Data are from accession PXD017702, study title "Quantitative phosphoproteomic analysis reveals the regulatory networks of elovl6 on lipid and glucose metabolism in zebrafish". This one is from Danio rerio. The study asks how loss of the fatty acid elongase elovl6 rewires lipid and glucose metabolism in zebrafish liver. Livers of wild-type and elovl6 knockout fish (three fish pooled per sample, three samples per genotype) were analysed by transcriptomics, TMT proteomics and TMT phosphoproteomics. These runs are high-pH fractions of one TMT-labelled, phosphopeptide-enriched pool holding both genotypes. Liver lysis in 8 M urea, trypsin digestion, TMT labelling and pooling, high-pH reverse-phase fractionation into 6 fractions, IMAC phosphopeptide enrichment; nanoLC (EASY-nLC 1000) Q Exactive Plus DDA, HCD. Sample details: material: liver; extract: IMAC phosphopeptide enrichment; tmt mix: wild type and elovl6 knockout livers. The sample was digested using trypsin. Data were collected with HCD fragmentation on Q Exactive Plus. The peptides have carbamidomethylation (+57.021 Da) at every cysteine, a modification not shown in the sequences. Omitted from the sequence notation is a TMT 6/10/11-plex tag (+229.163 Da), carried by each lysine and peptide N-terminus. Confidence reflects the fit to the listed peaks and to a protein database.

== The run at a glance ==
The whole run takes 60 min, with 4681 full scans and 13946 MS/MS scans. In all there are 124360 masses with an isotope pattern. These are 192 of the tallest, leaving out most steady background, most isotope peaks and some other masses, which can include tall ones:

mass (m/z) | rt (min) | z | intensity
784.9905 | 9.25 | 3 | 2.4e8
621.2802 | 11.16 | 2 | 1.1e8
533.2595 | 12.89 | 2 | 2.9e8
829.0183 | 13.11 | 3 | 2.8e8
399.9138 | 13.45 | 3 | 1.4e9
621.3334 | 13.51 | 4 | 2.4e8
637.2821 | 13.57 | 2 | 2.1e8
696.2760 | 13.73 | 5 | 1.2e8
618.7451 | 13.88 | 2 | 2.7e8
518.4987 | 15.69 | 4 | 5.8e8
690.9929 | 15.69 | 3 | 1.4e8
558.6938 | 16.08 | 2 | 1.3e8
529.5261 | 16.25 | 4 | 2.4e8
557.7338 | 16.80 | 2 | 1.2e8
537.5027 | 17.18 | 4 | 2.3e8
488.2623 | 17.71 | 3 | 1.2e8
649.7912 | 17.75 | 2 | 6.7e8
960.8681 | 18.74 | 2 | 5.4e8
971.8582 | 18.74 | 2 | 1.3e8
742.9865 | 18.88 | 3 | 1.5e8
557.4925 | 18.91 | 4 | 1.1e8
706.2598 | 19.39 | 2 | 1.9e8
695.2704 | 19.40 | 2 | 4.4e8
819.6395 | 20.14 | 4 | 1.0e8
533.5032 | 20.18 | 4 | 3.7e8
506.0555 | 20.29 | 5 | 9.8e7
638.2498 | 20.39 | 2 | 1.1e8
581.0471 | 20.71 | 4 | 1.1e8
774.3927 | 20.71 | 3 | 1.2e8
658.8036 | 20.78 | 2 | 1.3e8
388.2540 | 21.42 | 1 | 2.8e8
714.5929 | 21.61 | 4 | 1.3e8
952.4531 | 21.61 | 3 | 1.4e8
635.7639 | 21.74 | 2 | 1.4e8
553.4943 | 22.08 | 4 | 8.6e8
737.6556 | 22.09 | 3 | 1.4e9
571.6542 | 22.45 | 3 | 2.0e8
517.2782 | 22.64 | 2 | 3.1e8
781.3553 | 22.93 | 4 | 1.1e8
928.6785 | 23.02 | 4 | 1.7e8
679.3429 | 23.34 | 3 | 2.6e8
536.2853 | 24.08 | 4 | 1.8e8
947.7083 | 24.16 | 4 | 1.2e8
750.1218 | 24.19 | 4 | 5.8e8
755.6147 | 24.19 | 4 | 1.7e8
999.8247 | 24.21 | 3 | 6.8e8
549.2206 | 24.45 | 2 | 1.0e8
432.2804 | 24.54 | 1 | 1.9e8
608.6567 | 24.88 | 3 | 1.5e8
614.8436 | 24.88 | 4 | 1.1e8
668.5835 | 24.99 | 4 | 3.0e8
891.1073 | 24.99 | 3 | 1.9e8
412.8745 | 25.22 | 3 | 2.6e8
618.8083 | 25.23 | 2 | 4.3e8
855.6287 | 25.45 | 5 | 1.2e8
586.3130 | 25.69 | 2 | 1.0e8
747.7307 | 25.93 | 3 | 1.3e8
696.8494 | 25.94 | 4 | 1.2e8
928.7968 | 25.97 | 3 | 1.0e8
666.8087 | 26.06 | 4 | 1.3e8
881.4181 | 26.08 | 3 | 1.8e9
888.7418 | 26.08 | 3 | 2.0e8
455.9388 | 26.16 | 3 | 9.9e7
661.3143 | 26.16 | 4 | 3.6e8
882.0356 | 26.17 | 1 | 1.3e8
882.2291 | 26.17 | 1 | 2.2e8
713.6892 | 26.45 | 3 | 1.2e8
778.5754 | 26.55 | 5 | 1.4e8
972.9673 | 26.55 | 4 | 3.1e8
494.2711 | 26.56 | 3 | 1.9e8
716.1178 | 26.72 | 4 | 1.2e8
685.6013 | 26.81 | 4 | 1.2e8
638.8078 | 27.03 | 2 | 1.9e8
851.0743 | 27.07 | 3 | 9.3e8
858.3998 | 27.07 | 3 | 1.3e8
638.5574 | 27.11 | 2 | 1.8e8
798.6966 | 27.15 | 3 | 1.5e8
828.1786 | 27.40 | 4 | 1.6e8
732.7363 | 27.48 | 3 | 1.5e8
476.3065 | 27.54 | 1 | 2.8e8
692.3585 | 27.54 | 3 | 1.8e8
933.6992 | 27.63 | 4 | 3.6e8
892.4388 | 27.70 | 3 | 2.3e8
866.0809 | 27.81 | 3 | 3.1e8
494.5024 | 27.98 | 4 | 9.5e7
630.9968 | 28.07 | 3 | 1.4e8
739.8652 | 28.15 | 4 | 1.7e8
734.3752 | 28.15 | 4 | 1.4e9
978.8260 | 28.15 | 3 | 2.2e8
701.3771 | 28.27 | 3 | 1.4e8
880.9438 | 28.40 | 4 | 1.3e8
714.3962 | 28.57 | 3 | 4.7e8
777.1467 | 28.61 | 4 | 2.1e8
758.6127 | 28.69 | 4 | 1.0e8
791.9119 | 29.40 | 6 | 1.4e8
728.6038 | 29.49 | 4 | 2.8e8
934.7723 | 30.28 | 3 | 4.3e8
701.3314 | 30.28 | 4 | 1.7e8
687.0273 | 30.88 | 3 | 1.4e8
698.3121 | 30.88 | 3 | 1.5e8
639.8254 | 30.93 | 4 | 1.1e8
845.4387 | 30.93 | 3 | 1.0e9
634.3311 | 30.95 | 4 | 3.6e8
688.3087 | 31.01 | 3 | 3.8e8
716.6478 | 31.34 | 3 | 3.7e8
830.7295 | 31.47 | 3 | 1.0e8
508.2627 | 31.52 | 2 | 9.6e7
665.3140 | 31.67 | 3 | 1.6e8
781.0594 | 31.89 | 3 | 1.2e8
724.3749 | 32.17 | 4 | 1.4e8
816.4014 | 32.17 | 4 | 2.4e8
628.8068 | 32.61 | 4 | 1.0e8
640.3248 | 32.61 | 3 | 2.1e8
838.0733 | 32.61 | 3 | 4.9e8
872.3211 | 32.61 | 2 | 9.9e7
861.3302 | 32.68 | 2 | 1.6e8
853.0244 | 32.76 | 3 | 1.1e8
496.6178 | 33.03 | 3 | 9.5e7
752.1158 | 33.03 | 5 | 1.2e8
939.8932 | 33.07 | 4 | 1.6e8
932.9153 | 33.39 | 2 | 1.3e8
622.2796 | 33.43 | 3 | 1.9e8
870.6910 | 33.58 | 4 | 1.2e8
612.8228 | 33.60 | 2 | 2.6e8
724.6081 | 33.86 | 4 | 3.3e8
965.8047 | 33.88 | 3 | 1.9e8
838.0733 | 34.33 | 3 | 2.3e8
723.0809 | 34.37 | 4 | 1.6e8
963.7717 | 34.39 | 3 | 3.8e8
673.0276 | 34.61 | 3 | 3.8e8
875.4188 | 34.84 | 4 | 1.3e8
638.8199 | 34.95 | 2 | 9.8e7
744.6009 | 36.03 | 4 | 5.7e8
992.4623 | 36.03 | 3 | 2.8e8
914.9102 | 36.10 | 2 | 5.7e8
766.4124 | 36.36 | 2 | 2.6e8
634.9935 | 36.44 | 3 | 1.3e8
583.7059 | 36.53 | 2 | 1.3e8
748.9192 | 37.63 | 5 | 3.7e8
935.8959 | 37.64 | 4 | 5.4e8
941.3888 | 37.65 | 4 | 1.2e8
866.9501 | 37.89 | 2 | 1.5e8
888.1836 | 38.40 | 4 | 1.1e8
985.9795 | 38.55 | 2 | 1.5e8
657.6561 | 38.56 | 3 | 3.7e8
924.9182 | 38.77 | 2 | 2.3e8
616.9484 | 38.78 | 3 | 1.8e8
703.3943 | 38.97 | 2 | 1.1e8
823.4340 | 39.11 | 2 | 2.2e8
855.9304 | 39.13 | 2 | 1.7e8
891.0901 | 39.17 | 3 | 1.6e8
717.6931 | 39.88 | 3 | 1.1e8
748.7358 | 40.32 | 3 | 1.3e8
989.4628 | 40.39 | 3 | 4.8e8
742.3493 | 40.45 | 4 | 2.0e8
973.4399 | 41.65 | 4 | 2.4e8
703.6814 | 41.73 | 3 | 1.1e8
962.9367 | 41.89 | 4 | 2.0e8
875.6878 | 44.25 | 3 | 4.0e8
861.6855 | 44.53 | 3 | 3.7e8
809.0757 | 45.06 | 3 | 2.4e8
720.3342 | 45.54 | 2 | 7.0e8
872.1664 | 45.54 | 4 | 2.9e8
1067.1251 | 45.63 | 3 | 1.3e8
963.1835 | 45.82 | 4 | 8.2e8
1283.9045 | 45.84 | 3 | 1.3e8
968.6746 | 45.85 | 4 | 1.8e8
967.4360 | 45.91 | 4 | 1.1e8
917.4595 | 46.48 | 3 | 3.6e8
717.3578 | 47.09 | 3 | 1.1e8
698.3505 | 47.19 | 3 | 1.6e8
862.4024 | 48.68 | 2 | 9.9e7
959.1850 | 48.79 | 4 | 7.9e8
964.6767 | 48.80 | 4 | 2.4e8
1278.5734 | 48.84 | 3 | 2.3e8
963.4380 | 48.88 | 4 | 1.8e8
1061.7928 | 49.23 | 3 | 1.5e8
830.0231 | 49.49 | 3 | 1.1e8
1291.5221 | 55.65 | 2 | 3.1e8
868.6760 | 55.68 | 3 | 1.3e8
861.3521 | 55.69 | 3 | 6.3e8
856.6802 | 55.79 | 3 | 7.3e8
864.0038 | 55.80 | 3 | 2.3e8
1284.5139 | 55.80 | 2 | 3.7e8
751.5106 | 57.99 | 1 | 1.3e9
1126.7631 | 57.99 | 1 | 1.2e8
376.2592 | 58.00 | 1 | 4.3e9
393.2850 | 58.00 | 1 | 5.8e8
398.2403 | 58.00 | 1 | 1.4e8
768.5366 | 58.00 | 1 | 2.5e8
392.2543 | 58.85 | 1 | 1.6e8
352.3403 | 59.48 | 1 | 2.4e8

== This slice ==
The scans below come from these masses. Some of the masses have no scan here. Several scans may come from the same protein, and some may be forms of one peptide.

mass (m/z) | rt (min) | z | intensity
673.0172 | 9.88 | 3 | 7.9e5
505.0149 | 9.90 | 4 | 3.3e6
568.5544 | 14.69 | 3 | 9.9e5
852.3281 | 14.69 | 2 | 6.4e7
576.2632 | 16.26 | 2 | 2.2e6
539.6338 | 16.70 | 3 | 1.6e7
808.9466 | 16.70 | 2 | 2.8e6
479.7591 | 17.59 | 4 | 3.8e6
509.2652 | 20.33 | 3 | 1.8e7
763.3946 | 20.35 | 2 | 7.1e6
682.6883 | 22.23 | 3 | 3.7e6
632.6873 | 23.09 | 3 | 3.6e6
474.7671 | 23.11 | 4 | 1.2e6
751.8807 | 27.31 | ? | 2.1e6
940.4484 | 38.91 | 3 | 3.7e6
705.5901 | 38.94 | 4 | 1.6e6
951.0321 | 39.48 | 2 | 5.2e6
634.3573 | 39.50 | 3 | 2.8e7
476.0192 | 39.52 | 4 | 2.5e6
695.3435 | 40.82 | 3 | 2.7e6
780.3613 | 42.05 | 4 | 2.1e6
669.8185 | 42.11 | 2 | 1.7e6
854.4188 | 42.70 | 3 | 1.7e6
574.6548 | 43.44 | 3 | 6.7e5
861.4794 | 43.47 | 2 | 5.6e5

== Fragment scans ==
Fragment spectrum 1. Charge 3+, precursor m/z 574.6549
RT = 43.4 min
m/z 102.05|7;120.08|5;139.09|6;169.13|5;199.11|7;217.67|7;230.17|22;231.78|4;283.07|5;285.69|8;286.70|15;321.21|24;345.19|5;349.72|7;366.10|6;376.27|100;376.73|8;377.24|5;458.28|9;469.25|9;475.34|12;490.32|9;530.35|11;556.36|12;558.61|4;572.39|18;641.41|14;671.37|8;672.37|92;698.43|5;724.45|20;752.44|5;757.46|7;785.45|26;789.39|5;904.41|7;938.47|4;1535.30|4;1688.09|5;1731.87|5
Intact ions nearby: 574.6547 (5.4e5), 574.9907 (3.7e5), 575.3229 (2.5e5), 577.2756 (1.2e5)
First choice: DIVDIPTS(ph)PVK
How sure: 99%
Protein: Sciellin isoform X1 (scel, A0ACD6B653)
Identified fragments: 376.27 = y1; 475.34 = y2; 572.39 = y3; 286.70 = y3^2; 469.25 = y6^2; 345.19 = b1; 458.28 = b2; 672.37 = b4; 785.45 = b5; 641.41 = y4-H3PO4; 321.21 = y4-H3PO4^2; 757.46 = a5; 199.11 = internal PT; 366.10 = internal PTS(ph); 230.17 = intact tag

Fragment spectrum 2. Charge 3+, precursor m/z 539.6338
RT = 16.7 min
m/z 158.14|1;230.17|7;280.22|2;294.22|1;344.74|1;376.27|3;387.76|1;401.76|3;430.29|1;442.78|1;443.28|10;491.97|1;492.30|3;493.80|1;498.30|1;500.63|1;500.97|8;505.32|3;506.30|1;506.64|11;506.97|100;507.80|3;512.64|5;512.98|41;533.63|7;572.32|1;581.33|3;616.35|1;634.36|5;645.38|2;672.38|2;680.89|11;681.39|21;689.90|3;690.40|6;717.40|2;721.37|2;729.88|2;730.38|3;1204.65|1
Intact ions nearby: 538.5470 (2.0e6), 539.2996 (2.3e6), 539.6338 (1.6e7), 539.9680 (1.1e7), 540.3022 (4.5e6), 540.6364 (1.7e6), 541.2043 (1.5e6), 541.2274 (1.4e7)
First choice: KTNT(ph)EEK
How sure: 90%
Protein: Thymosin beta (tmsb1, A0A097)
Identified fragments: 376.27 = y1; 505.32 = y2; 634.36 = y3; 294.22 = b1^2; 344.74 = b2^2; 401.76 = b3^2; 616.35 = y3-H2O; 717.40 = y4-H3PO4; 443.28 = b4-H3PO4^2; 507.80 = b5-H3PO4^2; 572.32 = b6-H3PO4^2; 506.97 = precursor-H3PO4^3; 533.63 = precursor-H2O^3; 230.17 = intact tag

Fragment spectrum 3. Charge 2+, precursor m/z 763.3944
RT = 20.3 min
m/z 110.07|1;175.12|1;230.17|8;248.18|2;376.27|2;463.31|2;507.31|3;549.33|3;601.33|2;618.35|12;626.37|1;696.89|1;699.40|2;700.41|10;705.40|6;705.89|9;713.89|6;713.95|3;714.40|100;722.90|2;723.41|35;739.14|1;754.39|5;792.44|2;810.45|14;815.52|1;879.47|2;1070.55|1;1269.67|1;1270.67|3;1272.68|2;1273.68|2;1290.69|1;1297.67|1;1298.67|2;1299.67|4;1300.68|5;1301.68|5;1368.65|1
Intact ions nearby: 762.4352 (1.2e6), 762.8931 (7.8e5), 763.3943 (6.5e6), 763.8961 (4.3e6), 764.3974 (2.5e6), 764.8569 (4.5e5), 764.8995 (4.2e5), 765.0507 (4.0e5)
First choice: YRS(ph)PSYSK
How sure: 98%
Protein: Serine and arginine rich splicing factor 7a isoform X1 (srsf7a, Q6P0K2)
Identified fragments: 376.27 = y1; 463.31 = y2; 626.37 = y3; 810.45 = y5; 549.33 = b2; 792.44 = y5-H2O; 879.47 = y6-H3PO4; 618.35 = b3-H3PO4; 714.40 = precursor-H3PO4^2; 754.39 = precursor-H2O^2; 230.17 = intact tag

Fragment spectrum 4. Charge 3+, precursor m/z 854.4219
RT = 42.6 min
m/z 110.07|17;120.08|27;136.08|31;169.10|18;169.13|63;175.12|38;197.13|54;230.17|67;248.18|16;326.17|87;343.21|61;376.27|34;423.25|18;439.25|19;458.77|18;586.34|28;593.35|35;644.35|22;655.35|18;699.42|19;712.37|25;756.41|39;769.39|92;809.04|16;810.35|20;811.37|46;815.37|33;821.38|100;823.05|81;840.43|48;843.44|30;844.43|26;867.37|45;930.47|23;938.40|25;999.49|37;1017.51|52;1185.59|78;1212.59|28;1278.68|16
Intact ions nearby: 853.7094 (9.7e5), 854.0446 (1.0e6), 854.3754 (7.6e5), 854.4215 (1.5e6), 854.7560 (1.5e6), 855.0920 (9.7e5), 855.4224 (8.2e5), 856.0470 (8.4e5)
First choice: SLYYSSSPAPVELAGGGSVS(ph)PAR
How sure: 90%
Alternative assignments: SLYYSSSPAPVELAGGGS(ph)VSPAR 10%
Same sequence; the site is what is uncertain.
Protein: Histone acetyltransferase KAT2B (kat2b, Q1LUC3)
Identified fragments, assuming the first: 175.12 = y1; 343.21 = y3; 810.35 = y8; 867.37 = y9; 938.40 = y10; 593.35 = b3; 756.41 = b4; 843.44 = b5; 930.47 = b6; 1017.51 = b7; 1185.59 = b9; 655.35 = y7-H3PO4; 712.37 = y8-H3PO4; 769.39 = y9-H3PO4; 840.43 = y10-H3PO4; 1278.68 = y14-H3PO4; 999.49 = b7-H2O; 169.10 = internal PA; 169.13 = internal PV-CO; 197.13 = internal PV; 326.17 = internal PVE; 439.25 = internal PVEL; 136.08 = imm. Y; 230.17 = intact tag

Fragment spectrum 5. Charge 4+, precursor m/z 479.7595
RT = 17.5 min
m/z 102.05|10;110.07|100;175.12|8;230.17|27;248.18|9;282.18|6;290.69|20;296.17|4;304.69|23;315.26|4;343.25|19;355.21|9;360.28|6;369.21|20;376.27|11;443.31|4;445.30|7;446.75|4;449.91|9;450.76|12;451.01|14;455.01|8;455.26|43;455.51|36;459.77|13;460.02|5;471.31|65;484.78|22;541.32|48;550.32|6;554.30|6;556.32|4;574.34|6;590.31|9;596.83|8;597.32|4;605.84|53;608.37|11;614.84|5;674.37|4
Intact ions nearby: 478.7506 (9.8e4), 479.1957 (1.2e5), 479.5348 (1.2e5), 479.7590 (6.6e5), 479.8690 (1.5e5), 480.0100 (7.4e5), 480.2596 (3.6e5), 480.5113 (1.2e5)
First choice: LQHEITRHES(ph)K
How sure: 95%
Protein: ATPase inhibitor B, mitochondrial (atp5if1b, Q1LYB6)
Identified fragments: 376.27 = y1; 590.31 = y7^2; 343.25 = b1; 471.31 = b2; 608.37 = b3; 304.69 = b3^2; 369.21 = b4^2; 445.30 = y2-H3PO4; 574.34 = y3-H3PO4; 484.78 = y6-H3PO4^2; 541.32 = y7-H3PO4^2; 605.84 = y8-H3PO4^2; 674.37 = y9-H3PO4^2; 296.17 = b3-NH3^2; 315.26 = a1; 443.31 = a2; 455.26 = precursor-H3PO4^4; 102.05 = imm. E; 110.07 = imm. H; 230.17 = intact tag; 455.51 = precursor-H3PO4^4 13C

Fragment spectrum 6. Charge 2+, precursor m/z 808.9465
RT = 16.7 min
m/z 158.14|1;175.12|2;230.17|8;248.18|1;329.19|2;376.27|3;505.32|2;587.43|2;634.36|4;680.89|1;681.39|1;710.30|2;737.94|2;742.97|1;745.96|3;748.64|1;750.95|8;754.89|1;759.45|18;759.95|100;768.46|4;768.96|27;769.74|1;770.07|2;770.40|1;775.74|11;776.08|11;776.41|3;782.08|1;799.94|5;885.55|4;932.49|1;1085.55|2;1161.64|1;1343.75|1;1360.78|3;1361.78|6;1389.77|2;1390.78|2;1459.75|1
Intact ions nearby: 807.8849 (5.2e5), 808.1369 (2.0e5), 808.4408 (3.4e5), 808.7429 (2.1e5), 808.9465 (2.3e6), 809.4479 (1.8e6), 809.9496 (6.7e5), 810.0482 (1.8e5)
First choice: KTNT(ph)EEK
How sure: 35%
Alternative assignments: KT(ph)NTEEK 20%
Same sequence; the site is what is uncertain.
Protein: Thymosin beta (tmsb1, A0A097), if the peptide is right
Identified fragments, assuming the first: 376.27 = y1; 505.32 = y2; 634.36 = y3; 587.43 = b1; 932.49 = y6-H3PO4; 885.55 = b4-H3PO4; 759.95 = precursor-H3PO4^2; 799.94 = precursor-H2O^2; 230.17 = intact tag

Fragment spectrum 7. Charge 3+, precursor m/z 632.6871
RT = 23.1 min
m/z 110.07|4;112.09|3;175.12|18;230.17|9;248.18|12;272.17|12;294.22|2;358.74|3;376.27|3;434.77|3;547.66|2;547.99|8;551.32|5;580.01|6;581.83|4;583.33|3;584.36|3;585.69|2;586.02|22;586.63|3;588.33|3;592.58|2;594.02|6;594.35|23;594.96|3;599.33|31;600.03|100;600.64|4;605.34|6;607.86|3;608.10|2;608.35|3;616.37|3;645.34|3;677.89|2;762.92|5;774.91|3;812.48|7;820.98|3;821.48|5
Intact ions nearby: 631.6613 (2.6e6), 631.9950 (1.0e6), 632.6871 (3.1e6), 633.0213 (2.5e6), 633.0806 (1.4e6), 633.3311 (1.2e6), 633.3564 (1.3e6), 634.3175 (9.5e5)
First choice: KEQEQLS(ph)ALRR
How sure: 99%
Protein: ATPase inhibitor B, mitochondrial (atp5if1b, Q1LYB6)
Identified fragments: 175.12 = y1; 294.22 = b1^2; 358.74 = b2^2; 551.32 = b5^2; 607.86 = b6^2; 584.36 = y5-H3PO4; 677.89 = b8-H3PO4^2; 774.91 = b9-NH3^2; 812.48 = b10-H3PO4^2; 600.03 = precursor-H3PO4^3; 112.09 = imm. R-NH3; 230.17 = intact tag

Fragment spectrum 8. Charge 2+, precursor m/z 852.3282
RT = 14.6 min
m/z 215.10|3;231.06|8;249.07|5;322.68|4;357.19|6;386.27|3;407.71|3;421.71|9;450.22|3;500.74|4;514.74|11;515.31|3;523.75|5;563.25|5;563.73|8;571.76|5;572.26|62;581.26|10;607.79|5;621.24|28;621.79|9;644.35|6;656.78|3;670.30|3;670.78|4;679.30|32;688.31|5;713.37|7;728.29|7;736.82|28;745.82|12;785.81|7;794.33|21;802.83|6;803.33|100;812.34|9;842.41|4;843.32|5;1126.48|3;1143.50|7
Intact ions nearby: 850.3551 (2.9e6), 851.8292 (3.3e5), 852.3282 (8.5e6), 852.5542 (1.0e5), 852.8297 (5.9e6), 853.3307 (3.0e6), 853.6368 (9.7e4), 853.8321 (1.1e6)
First choice: REES(ph)EGEDVDDD
How sure: 99%
Protein: Transcriptional regulator protein Pur-beta (purb, Q6PHK6)
Identified fragments: 249.07 = y2; 386.27 = b1; 515.31 = b2; 644.35 = b3; 563.73 = b7^2; 621.24 = b8^2; 670.78 = b9^2; 728.29 = b10^2; 785.81 = b11^2; 231.06 = y2-H2O; 713.37 = b4-H3PO4; 794.33 = b4-NH3; 842.41 = b5-H3PO4; 450.22 = b6-H3PO4^2; 514.74 = b7-H3PO4^2; 1143.50 = b8-H3PO4; 572.26 = b8-H3PO4^2; 621.79 = b9-H3PO4^2; 679.30 = b10-H3PO4^2; 736.82 = b11-H3PO4^2; 803.33 = precursor-H3PO4^2; 843.32 = precursor-H2O^2; 215.10 = internal DV

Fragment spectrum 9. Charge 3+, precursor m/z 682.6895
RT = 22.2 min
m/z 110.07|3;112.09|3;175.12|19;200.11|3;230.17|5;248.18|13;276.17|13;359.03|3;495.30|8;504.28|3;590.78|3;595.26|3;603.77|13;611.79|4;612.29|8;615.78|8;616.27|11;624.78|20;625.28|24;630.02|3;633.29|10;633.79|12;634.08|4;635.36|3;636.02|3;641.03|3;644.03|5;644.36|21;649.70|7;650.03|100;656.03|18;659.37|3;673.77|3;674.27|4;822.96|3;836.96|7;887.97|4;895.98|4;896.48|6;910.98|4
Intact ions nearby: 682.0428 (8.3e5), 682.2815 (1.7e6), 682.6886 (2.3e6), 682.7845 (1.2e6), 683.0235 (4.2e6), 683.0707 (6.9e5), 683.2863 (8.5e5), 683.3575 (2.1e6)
First choice: RFGGS(ph)QDKLNETR
How sure: 55%
Protein: Sciellin isoform X1 (scel, A0ACD6B653), if the peptide is right
Identified fragments: 175.12 = y1; 276.17 = y2; 495.30 = y6^2; 836.96 = b11-H3PO4^2; 650.03 = precursor-H3PO4^3; 112.09 = imm. R-NH3; 230.17 = intact tag

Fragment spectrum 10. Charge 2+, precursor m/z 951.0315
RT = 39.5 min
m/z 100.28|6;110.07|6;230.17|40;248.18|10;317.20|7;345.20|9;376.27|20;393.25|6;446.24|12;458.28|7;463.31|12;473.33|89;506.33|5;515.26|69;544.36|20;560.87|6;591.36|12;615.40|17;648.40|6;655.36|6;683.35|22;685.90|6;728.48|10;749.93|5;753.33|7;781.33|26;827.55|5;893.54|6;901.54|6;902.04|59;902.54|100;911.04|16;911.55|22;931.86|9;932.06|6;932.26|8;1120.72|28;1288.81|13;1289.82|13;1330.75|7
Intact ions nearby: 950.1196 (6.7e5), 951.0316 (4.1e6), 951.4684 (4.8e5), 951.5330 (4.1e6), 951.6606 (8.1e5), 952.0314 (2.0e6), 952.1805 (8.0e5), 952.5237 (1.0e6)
First choice: SES(ph)PAPPVVIAAPK
How sure: 99%
Protein: Tight junction protein ZO-2a isoform X1 (tjp2a, A0A8M3B637)
Identified fragments: 376.27 = y1; 473.33 = y2; 544.36 = y3; 615.40 = y4; 728.48 = y5; 827.55 = y6; 1120.72 = y9; 560.87 = y9^2; 1288.81 = y11; 317.20 = b1; 446.24 = b2; 781.33 = b5; 515.26 = b3-H3PO4; 683.35 = b5-H3PO4; 1330.75 = b12-H3PO4; 753.33 = a5; 902.04 = precursor-H3PO4^2; 393.25 = internal PPVV; 506.33 = internal PPVVI; 230.17 = intact tag; 902.54 = precursor-H3PO4^2 13C; 1289.82 = y11 13C

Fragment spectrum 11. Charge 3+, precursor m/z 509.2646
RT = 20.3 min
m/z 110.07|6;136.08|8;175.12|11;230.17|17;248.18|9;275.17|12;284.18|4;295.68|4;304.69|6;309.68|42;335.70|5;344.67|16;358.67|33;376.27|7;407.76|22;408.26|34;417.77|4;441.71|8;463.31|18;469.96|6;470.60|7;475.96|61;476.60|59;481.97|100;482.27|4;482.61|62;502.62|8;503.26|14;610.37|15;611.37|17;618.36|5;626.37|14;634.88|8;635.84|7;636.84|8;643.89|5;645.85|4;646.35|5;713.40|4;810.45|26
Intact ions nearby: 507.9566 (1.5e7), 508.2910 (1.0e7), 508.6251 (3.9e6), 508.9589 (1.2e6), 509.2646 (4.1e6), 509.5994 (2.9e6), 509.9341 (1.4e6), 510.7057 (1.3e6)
The same neutral mass as scan 3, at another charge and at about the same time. The peaks in common include scan 3's y1, y2, y3 and y5.
First choice: YRS(ph)PSYSK
How sure: 99%
Protein: Serine and arginine rich splicing factor 7a isoform X1 (srsf7a, Q6P0K2)
Identified fragments: 376.27 = y1; 463.31 = y2; 626.37 = y3; 713.40 = y4; 810.45 = y5; 275.17 = b2^2; 358.67 = b3^2; 618.36 = b3-H3PO4; 309.68 = b3-H3PO4^2; 441.71 = b5-H2O^2; 476.60 = precursor-H3PO4^3; 503.26 = precursor-H2O^3; 136.08 = imm. Y; 230.17 = intact tag

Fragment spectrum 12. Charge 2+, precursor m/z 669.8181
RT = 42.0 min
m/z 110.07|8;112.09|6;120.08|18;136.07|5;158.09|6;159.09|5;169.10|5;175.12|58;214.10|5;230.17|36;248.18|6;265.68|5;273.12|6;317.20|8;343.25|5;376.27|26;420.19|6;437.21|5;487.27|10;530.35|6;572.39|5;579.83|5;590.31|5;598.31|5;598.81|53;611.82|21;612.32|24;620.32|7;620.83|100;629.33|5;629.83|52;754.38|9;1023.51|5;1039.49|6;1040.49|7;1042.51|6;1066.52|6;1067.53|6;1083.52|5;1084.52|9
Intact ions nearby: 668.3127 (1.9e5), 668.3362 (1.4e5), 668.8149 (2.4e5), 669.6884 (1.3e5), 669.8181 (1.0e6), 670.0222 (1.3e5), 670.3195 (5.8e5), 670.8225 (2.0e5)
First choice: STS(ph)FGIFDR
How sure: 60%
Alternative assignments: ST(ph)SFGIFDR 30%; S(ph)TSFGIFDR 5%
Same sequence; the site is what is uncertain.
Protein: SAM domain-containing protein SAMSN-1b isoform X1 (samsn1b, A0A8M2BH30)
Identified fragments, assuming the first: 175.12 = y1; 437.21 = y3; 754.38 = y6; 317.20 = b1; 158.09 = y1-NH3; 273.12 = y2-NH3; 420.19 = y3-NH3; 487.27 = b3-H3PO4; 1066.52 = b8-H3PO4; 620.83 = precursor-H3PO4^2; 112.09 = imm. R-NH3; 120.08 = imm. F; 230.17 = intact tag; 1067.53 = b8-H3PO4 13C

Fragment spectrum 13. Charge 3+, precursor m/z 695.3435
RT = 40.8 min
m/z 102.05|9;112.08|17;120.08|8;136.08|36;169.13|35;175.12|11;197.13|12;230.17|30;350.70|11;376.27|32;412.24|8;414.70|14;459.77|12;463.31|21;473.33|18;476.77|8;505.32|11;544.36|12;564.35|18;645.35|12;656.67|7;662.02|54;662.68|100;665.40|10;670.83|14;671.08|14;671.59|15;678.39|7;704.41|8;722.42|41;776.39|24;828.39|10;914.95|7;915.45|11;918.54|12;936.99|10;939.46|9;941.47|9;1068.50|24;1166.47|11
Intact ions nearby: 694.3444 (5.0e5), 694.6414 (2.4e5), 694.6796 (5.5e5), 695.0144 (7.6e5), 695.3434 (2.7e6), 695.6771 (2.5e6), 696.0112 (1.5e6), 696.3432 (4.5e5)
First choice: QAFS(ph)MYEPVGTTSK
How sure: 99%
Protein: ARF GTPase-activating protein GIT1 isoform X1 (git1, A0A0R4IPR8)
Identified fragments: 376.27 = y1; 463.31 = y2; 564.35 = y3; 665.40 = y4; 722.42 = y5; 918.54 = y7; 459.77 = y7^2; 1166.47 = b7; 704.41 = y5-H2O; 645.35 = b4-H3PO4; 776.39 = b5-H3PO4; 939.46 = b6-H3PO4; 1068.50 = b7-H3PO4; 662.68 = precursor-H3PO4^3; 169.13 = internal PV-CO; 197.13 = internal PV; 102.05 = imm. E; 120.08 = imm. F; 136.08 = imm. Y; 230.17 = intact tag

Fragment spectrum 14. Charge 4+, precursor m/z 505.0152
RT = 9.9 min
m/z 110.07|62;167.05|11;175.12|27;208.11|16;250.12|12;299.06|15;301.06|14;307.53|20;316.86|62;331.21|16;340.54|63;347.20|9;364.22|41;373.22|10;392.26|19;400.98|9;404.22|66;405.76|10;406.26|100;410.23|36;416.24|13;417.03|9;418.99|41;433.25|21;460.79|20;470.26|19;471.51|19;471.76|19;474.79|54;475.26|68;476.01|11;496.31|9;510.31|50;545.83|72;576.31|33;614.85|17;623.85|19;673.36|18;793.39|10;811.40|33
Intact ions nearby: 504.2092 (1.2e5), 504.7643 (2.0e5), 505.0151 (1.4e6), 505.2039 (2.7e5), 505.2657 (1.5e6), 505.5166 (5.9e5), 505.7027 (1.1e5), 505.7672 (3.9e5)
First choice: KSHHAASS(ph)PTAGATR
How sure: 85%
Alternative assignments: KSHHAAS(ph)SPTAGATR 15%
Same sequence; the site is what is uncertain.
Protein: Microtubule-associated protein RP/EB family member 2 (mapre2, A7MC00)
Identified fragments, assuming the first: 175.12 = y1; 347.20 = y3; 404.22 = y4; 475.26 = y5; 576.31 = y6; 673.36 = y7; 406.26 = b3^2; 474.79 = b4^2; 316.86 = b4^3; 510.31 = b5^2; 340.54 = b5^3; 545.83 = b6^2; 364.22 = b6^3; 623.85 = b8-H3PO4^2; 110.07 = imm. H

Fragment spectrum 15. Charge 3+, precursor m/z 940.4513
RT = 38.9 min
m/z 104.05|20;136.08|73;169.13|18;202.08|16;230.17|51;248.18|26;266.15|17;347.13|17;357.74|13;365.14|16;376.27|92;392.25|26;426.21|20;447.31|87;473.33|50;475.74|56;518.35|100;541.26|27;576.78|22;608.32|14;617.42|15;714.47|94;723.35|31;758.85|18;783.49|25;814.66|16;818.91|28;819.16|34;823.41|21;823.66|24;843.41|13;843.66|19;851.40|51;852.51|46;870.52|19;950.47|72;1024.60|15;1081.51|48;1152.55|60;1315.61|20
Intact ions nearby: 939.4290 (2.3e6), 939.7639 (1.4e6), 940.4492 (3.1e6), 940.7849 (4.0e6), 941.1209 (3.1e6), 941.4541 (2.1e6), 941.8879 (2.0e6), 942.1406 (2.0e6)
First choice: SYQDQVMAYNSYATSS(ph)PVAAK
How sure: 98%
Protein: Fork head domain protein FKD2 (foxa3, O73778)
Identified fragments: 376.27 = y1; 447.31 = y2; 518.35 = y3; 617.42 = y4; 714.47 = y5; 357.74 = y5^2; 608.32 = b3; 723.35 = b4; 851.40 = b5; 950.47 = b6; 1081.51 = b7; 1152.55 = b8; 1315.61 = b9; 783.49 = y6-H3PO4; 392.25 = y6-H3PO4^2; 870.52 = y7-H3PO4; 823.41 = a5; 202.08 = internal NS; 347.13 = internal YNS-H2O; 365.14 = internal YNS; 104.05 = imm. M; 136.08 = imm. Y; 230.17 = intact tag

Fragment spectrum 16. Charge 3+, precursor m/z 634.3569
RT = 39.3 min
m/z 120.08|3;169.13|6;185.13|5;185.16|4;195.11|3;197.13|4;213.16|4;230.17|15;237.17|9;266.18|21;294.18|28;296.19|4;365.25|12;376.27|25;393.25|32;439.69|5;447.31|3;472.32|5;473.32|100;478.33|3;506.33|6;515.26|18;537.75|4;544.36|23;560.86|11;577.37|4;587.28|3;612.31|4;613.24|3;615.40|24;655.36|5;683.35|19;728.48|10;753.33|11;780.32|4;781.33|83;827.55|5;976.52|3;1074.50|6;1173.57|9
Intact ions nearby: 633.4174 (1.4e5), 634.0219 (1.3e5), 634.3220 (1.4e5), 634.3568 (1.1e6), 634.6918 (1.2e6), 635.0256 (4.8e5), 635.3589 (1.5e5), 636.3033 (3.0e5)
The same neutral mass as scan 10, in a different charge state and at about the same time. The peaks in common include scan 10's b5, y1, y2, y3, y4, y5, y6 and y9^2.
First choice: SES(ph)PAPPVVIAAPK
How sure: 90%
Alternative assignments: S(ph)ESPAPPVVIAAPK 5%
Same sequence; the site is what is uncertain.
Protein: Tight junction protein ZO-2a isoform X1 (tjp2a, A0A8M3B637)
Identified fragments, assuming the first: 376.27 = y1; 473.32 = y2; 237.17 = y2^2; 544.36 = y3; 615.40 = y4; 728.48 = y5; 827.55 = y6; 560.86 = y9^2; 613.24 = b3; 781.33 = b5; 1074.50 = b8; 1173.57 = b9; 515.26 = b3-H3PO4; 612.31 = b4-H3PO4; 683.35 = b5-H3PO4; 976.52 = b8-H3PO4; 753.33 = a5; 169.13 = internal PV-CO; 185.13 = internal IA; 185.16 = internal VI-CO; 195.11 = internal PP; 197.13 = internal PV; 213.16 = internal VI; 294.18 = internal PPV; 296.19 = internal PVV; 393.25 = internal PPVV; 506.33 = internal PPVVI; 577.37 = internal PPVVIA; 230.17 = intact tag

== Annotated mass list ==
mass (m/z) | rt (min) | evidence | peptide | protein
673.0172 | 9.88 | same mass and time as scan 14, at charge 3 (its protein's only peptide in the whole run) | KSHHAASS(ph)PTAGATR (site uncertain) | mapre2 (rests on one peptide)
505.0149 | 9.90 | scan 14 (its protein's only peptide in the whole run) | KSHHAASS(ph)PTAGATR (site uncertain) | mapre2 (rests on one peptide)
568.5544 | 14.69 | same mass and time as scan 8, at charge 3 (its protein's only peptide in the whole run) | REES(ph)EGEDVDDD | purb (rests on one peptide)
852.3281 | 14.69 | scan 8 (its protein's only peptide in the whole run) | REES(ph)EGEDVDDD | purb (rests on one peptide)
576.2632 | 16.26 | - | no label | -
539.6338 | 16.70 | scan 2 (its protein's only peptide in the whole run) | KTNT(ph)EEK | tmsb1 (rests on one peptide)
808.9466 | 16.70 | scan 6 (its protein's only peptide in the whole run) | KTNT(ph)EEK (only a guess) | tmsb1, if the peptide is right (rests on one peptide)
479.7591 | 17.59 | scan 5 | LQHEITRHES(ph)K | atp5if1b
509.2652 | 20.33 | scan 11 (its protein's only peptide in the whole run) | YRS(ph)PSYSK | srsf7a (rests on one peptide)
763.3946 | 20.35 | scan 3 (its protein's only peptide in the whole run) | YRS(ph)PSYSK | srsf7a (rests on one peptide)
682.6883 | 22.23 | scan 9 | RFGGS(ph)QDKLNETR (uncertain) | scel, if the peptide is right
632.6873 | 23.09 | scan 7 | KEQEQLS(ph)ALRR | atp5if1b
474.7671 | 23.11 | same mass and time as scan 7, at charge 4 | KEQEQLS(ph)ALRR | atp5if1b
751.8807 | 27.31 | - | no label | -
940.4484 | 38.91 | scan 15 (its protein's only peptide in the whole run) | SYQDQVMAYNSYATSS(ph)PVAAK | foxa3 (rests on one peptide)
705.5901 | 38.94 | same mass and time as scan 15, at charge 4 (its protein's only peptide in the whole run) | SYQDQVMAYNSYATSS(ph)PVAAK | foxa3 (rests on one peptide)
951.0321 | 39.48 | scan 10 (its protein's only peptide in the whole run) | SES(ph)PAPPVVIAAPK | tjp2a (rests on one peptide)
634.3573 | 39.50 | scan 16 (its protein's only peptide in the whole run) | SES(ph)PAPPVVIAAPK (site uncertain) | tjp2a (rests on one peptide)
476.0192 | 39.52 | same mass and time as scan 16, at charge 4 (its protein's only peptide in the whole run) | SES(ph)PAPPVVIAAPK (site uncertain) | tjp2a (rests on one peptide)
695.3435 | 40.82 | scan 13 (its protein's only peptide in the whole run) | QAFS(ph)MYEPVGTTSK | git1 (rests on one peptide)
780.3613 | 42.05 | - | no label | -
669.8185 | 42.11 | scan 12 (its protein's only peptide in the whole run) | STS(ph)FGIFDR (site uncertain) | samsn1b (rests on one peptide)
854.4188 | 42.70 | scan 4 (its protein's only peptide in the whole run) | SLYYSSSPAPVELAGGGSVS(ph)PAR (site uncertain) | kat2b (rests on one peptide)
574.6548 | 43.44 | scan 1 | DIVDIPTS(ph)PVK | scel
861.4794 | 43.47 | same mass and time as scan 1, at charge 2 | DIVDIPTS(ph)PVK | scel

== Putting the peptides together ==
- Scans 5 and 7: 2 peptides of ATPase inhibitor B, mitochondrial (atp5if1b, Q1LYB6). These scans cover residues 63-73 and 89-99 of its 107 residues.